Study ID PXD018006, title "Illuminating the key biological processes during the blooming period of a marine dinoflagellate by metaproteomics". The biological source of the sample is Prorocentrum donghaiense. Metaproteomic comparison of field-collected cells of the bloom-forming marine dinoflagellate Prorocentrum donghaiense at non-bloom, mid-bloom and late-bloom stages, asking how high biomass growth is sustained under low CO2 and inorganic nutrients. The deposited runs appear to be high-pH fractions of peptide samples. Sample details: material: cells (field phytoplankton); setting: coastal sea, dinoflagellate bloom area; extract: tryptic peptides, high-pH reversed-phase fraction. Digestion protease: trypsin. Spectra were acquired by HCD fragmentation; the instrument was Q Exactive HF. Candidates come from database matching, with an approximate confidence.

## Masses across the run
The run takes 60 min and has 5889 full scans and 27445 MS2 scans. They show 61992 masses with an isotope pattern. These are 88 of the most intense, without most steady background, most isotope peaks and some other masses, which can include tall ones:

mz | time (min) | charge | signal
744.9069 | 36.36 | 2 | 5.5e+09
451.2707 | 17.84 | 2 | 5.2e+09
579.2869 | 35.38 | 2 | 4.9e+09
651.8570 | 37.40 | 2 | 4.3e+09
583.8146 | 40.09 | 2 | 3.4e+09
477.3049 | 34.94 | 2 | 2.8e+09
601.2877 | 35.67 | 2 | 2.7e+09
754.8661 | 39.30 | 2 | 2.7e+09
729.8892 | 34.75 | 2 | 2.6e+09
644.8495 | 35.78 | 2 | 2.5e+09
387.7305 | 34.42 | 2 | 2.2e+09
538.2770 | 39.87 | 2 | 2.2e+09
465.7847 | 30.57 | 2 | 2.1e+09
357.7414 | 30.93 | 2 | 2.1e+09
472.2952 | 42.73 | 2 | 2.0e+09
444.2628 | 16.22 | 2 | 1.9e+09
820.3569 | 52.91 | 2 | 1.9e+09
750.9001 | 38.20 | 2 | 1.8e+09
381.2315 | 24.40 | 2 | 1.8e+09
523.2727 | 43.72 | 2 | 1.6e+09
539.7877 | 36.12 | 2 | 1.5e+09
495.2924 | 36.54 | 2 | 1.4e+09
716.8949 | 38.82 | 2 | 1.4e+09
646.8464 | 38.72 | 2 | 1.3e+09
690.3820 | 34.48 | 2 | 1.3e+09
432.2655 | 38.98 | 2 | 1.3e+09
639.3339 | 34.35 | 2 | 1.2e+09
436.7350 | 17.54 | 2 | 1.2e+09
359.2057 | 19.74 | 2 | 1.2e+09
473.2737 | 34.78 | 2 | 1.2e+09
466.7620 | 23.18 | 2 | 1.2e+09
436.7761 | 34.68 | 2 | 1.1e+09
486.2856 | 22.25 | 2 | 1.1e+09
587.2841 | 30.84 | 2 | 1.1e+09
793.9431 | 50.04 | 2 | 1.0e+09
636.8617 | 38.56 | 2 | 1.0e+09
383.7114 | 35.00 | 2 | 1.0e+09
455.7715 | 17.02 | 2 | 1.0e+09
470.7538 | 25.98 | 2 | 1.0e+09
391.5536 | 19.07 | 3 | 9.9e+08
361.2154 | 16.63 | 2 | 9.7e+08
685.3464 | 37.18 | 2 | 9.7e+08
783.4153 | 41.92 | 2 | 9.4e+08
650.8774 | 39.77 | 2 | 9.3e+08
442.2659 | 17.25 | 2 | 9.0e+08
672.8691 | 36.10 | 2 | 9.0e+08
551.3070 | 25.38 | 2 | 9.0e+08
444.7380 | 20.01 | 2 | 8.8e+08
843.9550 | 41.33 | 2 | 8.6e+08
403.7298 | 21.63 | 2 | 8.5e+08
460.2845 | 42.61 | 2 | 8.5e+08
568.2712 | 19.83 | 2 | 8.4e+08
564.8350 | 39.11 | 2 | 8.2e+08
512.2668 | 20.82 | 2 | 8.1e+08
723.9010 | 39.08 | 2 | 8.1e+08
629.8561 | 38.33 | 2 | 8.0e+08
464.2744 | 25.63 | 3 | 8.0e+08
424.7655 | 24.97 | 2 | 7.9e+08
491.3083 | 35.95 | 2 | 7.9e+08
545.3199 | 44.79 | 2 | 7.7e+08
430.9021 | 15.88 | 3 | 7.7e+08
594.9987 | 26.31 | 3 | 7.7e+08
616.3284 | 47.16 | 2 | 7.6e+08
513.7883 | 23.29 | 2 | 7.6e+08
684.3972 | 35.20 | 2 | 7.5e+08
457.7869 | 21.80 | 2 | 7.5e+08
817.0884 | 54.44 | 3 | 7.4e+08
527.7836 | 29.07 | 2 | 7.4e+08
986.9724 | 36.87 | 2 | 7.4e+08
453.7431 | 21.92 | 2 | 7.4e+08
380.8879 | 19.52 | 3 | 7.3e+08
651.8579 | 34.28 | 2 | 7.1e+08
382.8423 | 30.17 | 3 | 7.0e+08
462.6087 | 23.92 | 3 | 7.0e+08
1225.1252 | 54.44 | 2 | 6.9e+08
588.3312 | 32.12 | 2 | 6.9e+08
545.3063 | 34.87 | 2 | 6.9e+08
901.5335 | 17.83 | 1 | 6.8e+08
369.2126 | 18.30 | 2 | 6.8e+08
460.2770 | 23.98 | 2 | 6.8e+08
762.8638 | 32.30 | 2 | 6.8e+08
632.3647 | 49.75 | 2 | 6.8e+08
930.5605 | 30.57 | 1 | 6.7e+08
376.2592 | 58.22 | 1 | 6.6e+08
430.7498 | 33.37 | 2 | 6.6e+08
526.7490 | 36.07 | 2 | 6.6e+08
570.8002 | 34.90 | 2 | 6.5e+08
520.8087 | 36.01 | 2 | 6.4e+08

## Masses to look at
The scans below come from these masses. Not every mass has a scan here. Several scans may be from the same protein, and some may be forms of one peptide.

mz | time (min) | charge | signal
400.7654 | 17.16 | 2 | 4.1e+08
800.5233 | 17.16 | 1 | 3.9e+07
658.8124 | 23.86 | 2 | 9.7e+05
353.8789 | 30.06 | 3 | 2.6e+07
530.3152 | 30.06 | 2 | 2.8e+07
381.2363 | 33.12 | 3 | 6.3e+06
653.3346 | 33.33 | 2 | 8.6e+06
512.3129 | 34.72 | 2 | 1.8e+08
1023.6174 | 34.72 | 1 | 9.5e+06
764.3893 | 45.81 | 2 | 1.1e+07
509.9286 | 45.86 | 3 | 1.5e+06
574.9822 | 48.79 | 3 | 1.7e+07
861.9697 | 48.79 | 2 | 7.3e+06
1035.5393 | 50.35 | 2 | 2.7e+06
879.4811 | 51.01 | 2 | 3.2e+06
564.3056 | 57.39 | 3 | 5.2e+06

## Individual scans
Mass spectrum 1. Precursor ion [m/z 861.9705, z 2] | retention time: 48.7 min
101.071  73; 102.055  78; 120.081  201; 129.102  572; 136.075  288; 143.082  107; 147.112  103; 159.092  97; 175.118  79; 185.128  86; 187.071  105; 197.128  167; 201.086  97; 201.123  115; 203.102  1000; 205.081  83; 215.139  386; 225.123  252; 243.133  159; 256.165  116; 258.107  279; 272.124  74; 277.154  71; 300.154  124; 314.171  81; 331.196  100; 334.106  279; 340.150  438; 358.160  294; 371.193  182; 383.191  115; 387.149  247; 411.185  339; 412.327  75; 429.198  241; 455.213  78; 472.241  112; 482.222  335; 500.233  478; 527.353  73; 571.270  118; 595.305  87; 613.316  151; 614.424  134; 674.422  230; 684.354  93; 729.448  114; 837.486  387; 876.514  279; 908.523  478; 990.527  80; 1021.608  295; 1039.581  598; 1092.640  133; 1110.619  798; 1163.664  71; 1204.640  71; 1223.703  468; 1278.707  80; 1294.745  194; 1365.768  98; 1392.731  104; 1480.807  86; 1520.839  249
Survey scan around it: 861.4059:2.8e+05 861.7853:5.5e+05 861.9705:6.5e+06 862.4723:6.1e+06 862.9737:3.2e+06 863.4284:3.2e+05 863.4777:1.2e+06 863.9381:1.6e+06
Best candidate: ELDAALLYFDKLKPS
Certainty: 99%
Protein: Uncharacterized protein (PCOR1329_LOCUS41993, A0ABN9TTW1, Prorocentrum cordatum)
Assignments: 203.102 = y2 | 331.196 = y3 | 1110.619 = y9 | 1223.703 = y10 | 1294.745 = y11 | 1365.768 = y12 | 1480.807 = y13 | 243.133 = b2 | 358.160 = b3 | 429.198 = b4 | 500.233 = b5 | 613.316 = b6 | 1392.731 = b12 | 1520.839 = b13 | 314.171 = y3-NH3 | 225.123 = b2-H2O | 340.150 = b3-H2O | 411.185 = b4-H2O | 482.222 = b5-H2O | 595.305 = b6-H2O | 102.055 = a1 | 215.139 = a2 | 472.241 = a5 | 143.082 = internal-AA | 185.128 = internal-AL | 187.071 = internal-DA | 256.165 = internal-AAL | 258.107 = internal-DAA | 277.154 = internal-LY | 300.154 = internal-LDA | 371.193 = internal-LDAA | 120.081 = imm F | 136.075 = imm Y

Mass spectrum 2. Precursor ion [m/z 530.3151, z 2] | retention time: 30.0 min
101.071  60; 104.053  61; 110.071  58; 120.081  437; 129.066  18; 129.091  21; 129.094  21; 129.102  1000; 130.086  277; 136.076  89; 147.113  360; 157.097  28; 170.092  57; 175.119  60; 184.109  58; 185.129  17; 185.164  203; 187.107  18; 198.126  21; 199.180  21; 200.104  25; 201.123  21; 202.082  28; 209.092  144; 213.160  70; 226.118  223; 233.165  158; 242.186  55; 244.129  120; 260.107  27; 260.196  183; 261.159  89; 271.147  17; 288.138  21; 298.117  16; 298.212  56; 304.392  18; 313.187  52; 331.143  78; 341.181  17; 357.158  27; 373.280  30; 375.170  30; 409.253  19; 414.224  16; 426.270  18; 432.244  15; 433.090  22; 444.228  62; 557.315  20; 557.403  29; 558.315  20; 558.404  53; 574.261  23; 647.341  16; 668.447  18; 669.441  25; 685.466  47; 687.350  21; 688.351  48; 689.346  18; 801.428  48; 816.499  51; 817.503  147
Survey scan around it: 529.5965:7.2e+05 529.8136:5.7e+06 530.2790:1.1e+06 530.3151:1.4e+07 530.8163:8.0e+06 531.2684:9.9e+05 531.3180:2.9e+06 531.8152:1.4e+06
Best candidate: DKMQALILK
Certainty: 99%
Protein: SPRY domain-containing protein (PCOR1329_LOCUS81322, A0ABN9XZY9, Prorocentrum cordatum)
Assignments: 147.113 = y1 | 260.196 = y2 | 373.280 = y3 | 557.403 = y5 | 685.466 = y6 | 816.499 = y7 | 244.129 = b2 | 375.170 = b3 | 574.261 = b5 | 687.350 = b6 | 129.102 = y1-H2O | 130.086 = y1-NH3 | 242.186 = y2-H2O | 226.118 = b2-H2O | 357.158 = b3-H2O | 298.212 = internal-ALI | 313.187 = internal-QAL | 331.143 = internal-MQA | 426.270 = internal-QALI | 444.228 = internal-MQAL | 101.071 = imm Q | 104.053 = imm M

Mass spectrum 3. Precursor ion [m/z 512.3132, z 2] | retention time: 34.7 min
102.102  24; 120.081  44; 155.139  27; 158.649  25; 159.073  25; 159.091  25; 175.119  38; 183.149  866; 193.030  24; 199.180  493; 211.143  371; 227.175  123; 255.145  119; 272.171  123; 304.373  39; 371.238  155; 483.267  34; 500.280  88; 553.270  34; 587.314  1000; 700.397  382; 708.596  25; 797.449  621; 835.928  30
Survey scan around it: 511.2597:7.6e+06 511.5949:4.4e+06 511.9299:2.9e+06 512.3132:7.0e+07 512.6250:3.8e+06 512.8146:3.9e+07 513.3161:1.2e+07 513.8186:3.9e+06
Best candidate: LLPLSEVPR
Certainty: 99%
Protein: Uncharacterized protein (PCOR1329_LOCUS38081, A0ABN9TDM2, Prorocentrum cordatum)
Assignments: 175.119 = y1 | 272.171 = y2 | 371.238 = y3 | 500.280 = y4 | 587.314 = y5 | 700.397 = y6 | 797.449 = y7 | 227.175 = b2 | 255.145 = y2-NH3 | 199.180 = a2 | 183.149 = internal-LP-CO | 211.143 = internal-LP

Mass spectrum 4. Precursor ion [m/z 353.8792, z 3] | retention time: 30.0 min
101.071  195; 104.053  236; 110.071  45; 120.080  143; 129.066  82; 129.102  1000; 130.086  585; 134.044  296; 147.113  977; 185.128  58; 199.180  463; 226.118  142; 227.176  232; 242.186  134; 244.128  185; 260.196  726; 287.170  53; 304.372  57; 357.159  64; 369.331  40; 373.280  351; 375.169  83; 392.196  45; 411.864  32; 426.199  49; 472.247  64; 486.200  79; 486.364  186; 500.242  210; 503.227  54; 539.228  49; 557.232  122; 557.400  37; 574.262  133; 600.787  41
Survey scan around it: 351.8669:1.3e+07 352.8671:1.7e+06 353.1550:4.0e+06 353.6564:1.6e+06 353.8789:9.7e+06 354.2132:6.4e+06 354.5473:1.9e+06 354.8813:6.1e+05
Same neutral mass as scan 2, at another charge and at about the same time. Shared peaks include scan 2's b2, b3, b5, y1, y2, y3 and y5.
Best candidate: DKMQALILK
Certainty: 99%
Protein: SPRY domain-containing protein (PCOR1329_LOCUS81322, A0ABN9XZY9, Prorocentrum cordatum)
Assignments: 147.113 = y1 | 260.196 = y2 | 373.280 = y3 | 486.364 = y4 | 557.400 = y5 | 244.128 = b2 | 375.169 = b3 | 503.227 = b4 | 574.262 = b5 | 129.102 = y1-H2O | 130.086 = y1-NH3 | 242.186 = y2-H2O | 226.118 = b2-H2O | 357.159 = b3-H2O | 486.200 = b4-NH3 | 557.232 = b5-NH3 | 185.128 = internal-AL | 199.180 = internal-LI-CO | 227.176 = internal-LI | 101.071 = imm Q | 104.053 = imm M

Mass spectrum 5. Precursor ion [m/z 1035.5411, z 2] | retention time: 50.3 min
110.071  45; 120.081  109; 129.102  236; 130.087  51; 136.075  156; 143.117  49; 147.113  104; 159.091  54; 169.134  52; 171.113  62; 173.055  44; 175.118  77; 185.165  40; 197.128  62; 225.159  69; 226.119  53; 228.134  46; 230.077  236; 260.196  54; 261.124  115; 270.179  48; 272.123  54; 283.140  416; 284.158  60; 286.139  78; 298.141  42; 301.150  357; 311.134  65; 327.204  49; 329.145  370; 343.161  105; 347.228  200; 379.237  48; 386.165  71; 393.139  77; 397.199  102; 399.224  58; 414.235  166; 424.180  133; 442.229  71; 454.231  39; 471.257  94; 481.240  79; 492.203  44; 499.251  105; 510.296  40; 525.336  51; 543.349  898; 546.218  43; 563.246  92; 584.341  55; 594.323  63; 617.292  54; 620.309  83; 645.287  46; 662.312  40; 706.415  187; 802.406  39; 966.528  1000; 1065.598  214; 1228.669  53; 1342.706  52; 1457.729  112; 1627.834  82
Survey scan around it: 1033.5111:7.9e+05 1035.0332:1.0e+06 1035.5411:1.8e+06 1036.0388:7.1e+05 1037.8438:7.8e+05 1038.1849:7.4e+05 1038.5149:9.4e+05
Best candidate: GDGVIGIDNYVPYYPVSLK selected as M+1
Certainty: 90%
Protein: NAD-dependent epimerase/dehydratase domain-containing protein (PCOR1329_LOCUS20846, A0ABN9RHW3, Prorocentrum cordatum)
Assignments: 147.113 = y1 | 260.196 = y2 | 347.228 = y3 | 543.349 = y5 | 706.415 = y6 | 966.528 = y8 | 1065.598 = y9 | 1228.669 = y10 | 1342.706 = y11 | 1457.729 = y12 | 1627.834 = y14 | 173.055 = b2 | 230.077 = b3 | 329.145 = b4 | 442.229 = b5 | 499.251 = b6 | 129.102 = y1-H2O | 130.087 = y1-NH3 | 525.336 = y5-H2O | 311.134 = b4-H2O | 481.240 = b6-H2O | 594.323 = b7-H2O | 301.150 = a4 | 414.235 = a5 | 471.257 = a6 | 143.117 = internal-IG-CO | 169.134 = internal-VP-CO | 171.113 = internal-IG | 197.128 = internal-VP | 261.124 = internal-PY | 270.179 = internal-GVI | 272.123 = internal-DGV | 284.158 = internal-PVS | 286.139 = internal-GID | 327.204 = internal-GVIG | 343.161 = internal-IDN | 393.139 = internal-DNY | 399.224 = internal-IGID | 620.309 = internal-PYYPV | 136.075 = imm Y

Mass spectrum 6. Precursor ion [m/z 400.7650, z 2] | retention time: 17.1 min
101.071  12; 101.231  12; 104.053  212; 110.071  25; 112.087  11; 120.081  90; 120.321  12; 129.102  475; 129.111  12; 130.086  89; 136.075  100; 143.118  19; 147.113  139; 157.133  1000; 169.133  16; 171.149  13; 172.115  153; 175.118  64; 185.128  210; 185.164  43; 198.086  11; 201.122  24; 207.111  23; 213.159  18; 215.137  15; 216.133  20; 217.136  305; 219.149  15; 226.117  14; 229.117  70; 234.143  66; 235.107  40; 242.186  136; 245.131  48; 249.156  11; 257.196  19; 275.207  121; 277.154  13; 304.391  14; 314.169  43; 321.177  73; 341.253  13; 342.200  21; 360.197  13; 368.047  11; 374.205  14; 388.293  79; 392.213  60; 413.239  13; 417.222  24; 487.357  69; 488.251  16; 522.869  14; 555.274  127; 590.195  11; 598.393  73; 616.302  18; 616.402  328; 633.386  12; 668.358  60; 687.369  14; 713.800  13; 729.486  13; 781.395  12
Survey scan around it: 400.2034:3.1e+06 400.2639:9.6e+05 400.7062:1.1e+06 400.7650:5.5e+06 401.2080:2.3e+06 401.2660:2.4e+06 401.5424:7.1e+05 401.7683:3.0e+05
Best candidate: AIEVLKK
Certainty: 99%
Protein: Uncharacterized protein (PCOR1329_LOCUS41993, A0ABN9TTW1, Prorocentrum cordatum)
Assignments: 147.113 = y1 | 275.207 = y2 | 388.293 = y3 | 487.357 = y4 | 616.402 = y5 | 729.486 = y6 | 185.128 = b2 | 314.169 = b3 | 413.239 = b4 | 129.102 = y1-H2O | 130.086 = y1-NH3 | 257.196 = y2-H2O | 598.393 = y5-H2O | 157.133 = a2 | 185.164 = internal-VL-CO | 201.122 = internal-EV-CO | 213.159 = internal-VL | 229.117 = internal-EV | 242.186 = internal-LK | 341.253 = internal-VLK | 342.200 = internal-IEV
Probably mixed in: MLYASSK (2+), giving 234.143 = y2 | 245.131 = b2 | 321.177 = y3 | 392.213 = y4 | 555.274 = y5 | 668.358 = y6

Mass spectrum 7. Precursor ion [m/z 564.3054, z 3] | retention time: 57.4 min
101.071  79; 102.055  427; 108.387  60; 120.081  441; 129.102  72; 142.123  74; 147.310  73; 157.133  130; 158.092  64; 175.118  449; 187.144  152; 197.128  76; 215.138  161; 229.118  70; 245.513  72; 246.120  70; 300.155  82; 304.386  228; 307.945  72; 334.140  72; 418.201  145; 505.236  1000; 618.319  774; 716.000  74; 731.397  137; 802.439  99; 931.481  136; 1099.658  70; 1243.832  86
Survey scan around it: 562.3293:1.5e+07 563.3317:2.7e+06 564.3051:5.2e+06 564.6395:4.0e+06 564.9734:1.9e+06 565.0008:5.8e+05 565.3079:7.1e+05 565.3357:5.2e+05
Best candidate: LTIGEFVEALLSQDR
Certainty: 99%
Protein: Pre-mRNA-splicing factor 38 (PCOR1329_LOCUS48503, A0ABN9UH63, Prorocentrum cordatum)
Assignments: 175.118 = y1 | 418.201 = y3 | 505.236 = y4 | 618.319 = y5 | 731.397 = y6 | 802.439 = y7 | 931.481 = y8 | 215.138 = b2 | 158.092 = y1-NH3 | 197.128 = b2-H2O | 187.144 = a2 | 229.118 = internal-VE | 300.155 = internal-IGE | 334.140 = internal-GEF | 101.071 = imm Q | 102.055 = imm E | 120.081 = imm F

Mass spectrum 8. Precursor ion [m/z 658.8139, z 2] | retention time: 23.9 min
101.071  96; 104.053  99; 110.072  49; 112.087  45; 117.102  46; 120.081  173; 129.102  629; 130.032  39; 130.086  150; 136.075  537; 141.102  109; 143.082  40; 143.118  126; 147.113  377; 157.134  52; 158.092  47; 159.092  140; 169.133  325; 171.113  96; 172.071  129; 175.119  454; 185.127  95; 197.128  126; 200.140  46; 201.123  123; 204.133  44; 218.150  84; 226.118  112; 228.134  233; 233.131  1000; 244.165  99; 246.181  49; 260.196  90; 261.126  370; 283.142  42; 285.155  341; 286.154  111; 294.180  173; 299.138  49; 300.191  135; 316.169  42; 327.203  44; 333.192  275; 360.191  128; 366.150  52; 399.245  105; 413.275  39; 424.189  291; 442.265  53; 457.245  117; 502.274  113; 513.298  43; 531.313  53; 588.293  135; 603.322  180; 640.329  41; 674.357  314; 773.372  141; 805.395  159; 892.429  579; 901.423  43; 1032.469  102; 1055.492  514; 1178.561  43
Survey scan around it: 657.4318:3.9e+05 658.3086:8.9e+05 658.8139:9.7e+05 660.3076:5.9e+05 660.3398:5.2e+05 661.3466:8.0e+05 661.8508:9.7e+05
Best candidate: M(+15.99)LYSMATAQQR selected as M+1
Certainty: 99%
Protein: SPRY domain-containing protein (PCOR1329_LOCUS81322, A0ABN9XZY9, Prorocentrum cordatum)
Assignments: 175.119 = y1 | 502.274 = y4 | 603.322 = y5 | 674.357 = y6 | 805.395 = y7 | 892.429 = y8 | 1055.492 = y9 | 261.126 = b2 | 424.189 = b3 | 158.092 = y1-NH3 | 197.128 = b2-CH4SO | 360.191 = b3-CH4SO | 233.131 = a2 | 101.071 = imm Q | 104.053 = imm M | 112.087 = imm R-NH3 | 136.075 = imm Y

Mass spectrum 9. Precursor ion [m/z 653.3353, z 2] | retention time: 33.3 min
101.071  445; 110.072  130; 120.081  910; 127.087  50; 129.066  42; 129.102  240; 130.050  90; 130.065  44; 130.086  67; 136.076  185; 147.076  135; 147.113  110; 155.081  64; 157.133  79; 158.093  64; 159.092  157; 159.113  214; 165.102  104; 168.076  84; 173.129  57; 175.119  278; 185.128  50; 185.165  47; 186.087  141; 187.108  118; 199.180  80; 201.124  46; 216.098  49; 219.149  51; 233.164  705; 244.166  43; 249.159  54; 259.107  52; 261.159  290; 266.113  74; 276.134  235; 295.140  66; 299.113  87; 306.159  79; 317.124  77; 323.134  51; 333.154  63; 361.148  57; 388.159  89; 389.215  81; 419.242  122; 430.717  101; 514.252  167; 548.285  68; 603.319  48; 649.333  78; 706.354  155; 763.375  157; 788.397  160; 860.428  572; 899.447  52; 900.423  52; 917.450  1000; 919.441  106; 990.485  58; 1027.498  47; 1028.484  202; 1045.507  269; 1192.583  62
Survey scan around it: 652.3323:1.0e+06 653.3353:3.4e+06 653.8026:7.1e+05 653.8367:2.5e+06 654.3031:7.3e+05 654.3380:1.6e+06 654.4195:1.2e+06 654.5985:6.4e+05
Best candidate: IFQGPGGTELMR
Certainty: 99%
Protein: NAD-dependent epimerase/dehydratase domain-containing protein (PCOR1329_LOCUS20846, A0ABN9RHW3, Prorocentrum cordatum)
Assignments: 175.119 = y1 | 306.159 = y2 | 419.242 = y3 | 548.285 = y4 | 649.333 = y5 | 706.354 = y6 | 763.375 = y7 | 860.428 = y8 | 430.717 = y8++ | 917.450 = y9 | 1045.507 = y10 | 1192.583 = y11 | 261.159 = b2 | 389.215 = b3 | 158.093 = y1-NH3 | 899.447 = y9-H2O | 900.423 = y9-NH3 | 1027.498 = y10-H2O | 1028.484 = y10-NH3 | 514.252 = y10-H2O++ | 233.164 = a2 | 127.087 = internal-GP-CO | 155.081 = internal-GP | 186.087 = internal-QG | 216.098 = internal-GGT | 276.134 = internal-FQ | 333.154 = internal-FQG | 101.071 = imm Q | 120.081 = imm F

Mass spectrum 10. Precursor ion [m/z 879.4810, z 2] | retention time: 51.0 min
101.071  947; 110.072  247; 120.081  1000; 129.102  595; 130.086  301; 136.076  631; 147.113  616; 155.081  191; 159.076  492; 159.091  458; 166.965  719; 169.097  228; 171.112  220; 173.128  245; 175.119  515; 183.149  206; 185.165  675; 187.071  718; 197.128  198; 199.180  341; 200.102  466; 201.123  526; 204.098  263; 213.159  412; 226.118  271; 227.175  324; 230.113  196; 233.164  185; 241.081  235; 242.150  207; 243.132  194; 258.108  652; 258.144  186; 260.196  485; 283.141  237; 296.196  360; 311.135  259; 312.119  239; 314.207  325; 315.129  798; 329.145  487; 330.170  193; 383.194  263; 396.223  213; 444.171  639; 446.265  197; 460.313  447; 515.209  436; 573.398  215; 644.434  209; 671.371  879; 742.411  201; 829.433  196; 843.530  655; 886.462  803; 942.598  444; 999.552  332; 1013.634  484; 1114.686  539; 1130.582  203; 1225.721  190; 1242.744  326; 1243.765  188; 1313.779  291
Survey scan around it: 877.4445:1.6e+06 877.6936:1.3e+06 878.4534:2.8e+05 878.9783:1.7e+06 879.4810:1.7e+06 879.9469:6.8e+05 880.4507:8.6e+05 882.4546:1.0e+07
Best candidate: DAQEAQTAVAQALTVLK selected as M+1
Certainty: 99%
Protein: Uncharacterized protein (PCOR1329_LOCUS41993, A0ABN9TTW1, Prorocentrum cordatum)
Assignments: 147.113 = y1 | 260.196 = y2 | 460.313 = y4 | 573.398 = y5 | 644.434 = y6 | 843.530 = y8 | 942.598 = y9 | 1013.634 = y10 | 1114.686 = y11 | 1242.744 = y12 | 1313.779 = y13 | 187.071 = b2 | 315.129 = b3 | 444.171 = b4 | 515.209 = b5 | 129.102 = y1-H2O | 130.086 = y1-NH3 | 1225.721 = y12-NH3 | 159.076 = a2 | 242.150 = internal-AVA | 296.196 = internal-LTV-H2O | 311.135 = internal-AQE-H2O | 314.207 = internal-LTV | 329.145 = internal-AQE | 101.071 = imm Q

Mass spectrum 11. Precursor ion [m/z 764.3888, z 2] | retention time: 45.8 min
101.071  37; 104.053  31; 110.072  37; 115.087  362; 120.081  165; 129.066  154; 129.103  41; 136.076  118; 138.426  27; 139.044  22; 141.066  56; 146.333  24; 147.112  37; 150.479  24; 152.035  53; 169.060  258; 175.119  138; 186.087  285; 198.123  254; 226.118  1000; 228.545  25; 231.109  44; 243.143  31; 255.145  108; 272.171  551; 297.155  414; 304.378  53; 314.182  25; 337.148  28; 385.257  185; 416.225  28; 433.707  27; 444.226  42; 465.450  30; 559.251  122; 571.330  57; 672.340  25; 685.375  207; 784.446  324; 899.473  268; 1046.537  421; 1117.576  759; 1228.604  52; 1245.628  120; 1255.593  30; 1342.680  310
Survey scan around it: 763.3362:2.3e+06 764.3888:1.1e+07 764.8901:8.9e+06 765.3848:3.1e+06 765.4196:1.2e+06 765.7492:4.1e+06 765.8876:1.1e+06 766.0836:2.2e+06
Best candidate: GQPQAFDVNWLPR
Certainty: 99%
Protein: CSD domain-containing protein (PCOR1329_LOCUS82521, A0ABN9Y8U1, Prorocentrum cordatum)
Assignments: 175.119 = y1 | 272.171 = y2 | 385.257 = y3 | 571.330 = y4 | 685.375 = y5 | 784.446 = y6 | 899.473 = y7 | 1046.537 = y8 | 1117.576 = y9 | 1245.628 = y10 | 1342.680 = y11 | 186.087 = b2 | 1228.604 = y10-NH3 | 169.060 = b2-NH3 | 255.145 = a3 | 198.123 = internal-QP-CO | 226.118 = internal-QP | 297.155 = internal-PQA | 559.251 = internal-PQAFD | 101.071 = imm Q | 120.081 = imm F

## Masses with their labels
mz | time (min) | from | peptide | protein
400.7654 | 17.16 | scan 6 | AIEVLKK | Uncharacterized protein (A0ABN9TTW1)
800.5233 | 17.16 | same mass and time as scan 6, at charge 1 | AIEVLKK | Uncharacterized protein (A0ABN9TTW1)
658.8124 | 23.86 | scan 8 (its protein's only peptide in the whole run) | M(+15.99)LYSMATAQQR selected as M+1 | SPRY domain-containing protein (A0ABN9XZY9) (rests on one peptide)
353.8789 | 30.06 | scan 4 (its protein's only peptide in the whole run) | DKMQALILK | SPRY domain-containing protein (A0ABN9XZY9) (rests on one peptide)
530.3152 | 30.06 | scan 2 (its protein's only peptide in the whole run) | DKMQALILK | SPRY domain-containing protein (A0ABN9XZY9) (rests on one peptide)
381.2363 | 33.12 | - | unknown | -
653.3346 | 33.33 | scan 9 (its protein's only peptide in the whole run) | IFQGPGGTELMR | NAD-dependent epimerase/dehydratase domain-containing protein (A0ABN9RHW3) (rests on one peptide)
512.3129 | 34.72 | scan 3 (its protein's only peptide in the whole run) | LLPLSEVPR | Uncharacterized protein (A0ABN9TDM2) (rests on one peptide)
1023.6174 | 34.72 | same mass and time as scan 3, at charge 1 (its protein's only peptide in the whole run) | LLPLSEVPR | Uncharacterized protein (A0ABN9TDM2) (rests on one peptide)
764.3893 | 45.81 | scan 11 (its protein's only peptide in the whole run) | GQPQAFDVNWLPR | CSD domain-containing protein (A0ABN9Y8U1) (rests on one peptide)
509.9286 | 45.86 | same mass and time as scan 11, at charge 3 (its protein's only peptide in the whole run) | GQPQAFDVNWLPR | CSD domain-containing protein (A0ABN9Y8U1) (rests on one peptide)
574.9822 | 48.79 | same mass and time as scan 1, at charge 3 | ELDAALLYFDKLKPS | Uncharacterized protein (A0ABN9TTW1)
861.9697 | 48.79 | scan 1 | ELDAALLYFDKLKPS | Uncharacterized protein (A0ABN9TTW1)
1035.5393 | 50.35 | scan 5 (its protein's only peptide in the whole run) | GDGVIGIDNYVPYYPVSLK selected as M+1 | NAD-dependent epimerase/dehydratase domain-containing protein (A0ABN9RHW3) (rests on one peptide)
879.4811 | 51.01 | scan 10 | DAQEAQTAVAQALTVLK selected as M+1 | Uncharacterized protein (A0ABN9TTW1)
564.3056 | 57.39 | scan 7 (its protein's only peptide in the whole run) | LTIGEFVEALLSQDR | Pre-mRNA-splicing factor 38 (A0ABN9UH63) (rests on one peptide)

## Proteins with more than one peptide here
- Scans 1, 6 and 10: 3 peptides of Uncharacterized protein (PCOR1329_LOCUS41993, A0ABN9TTW1, Prorocentrum cordatum). These scans cover residues 159-165, 517-533 and 644-658 of its 692 residues.
- Scans 2, 4 and 8: 2 peptides of SPRY domain-containing protein (PCOR1329_LOCUS81322, A0ABN9XZY9, Prorocentrum cordatum). These scans cover residues 1665-1675 and 1720-1728 of its 1927 residues.
- Scans 5 and 9: 2 peptides of NAD-dependent epimerase/dehydratase domain-containing protein (PCOR1329_LOCUS20846, A0ABN9RHW3, Prorocentrum cordatum). These scans cover residues 106-124 and 290-301 of its 371 residues.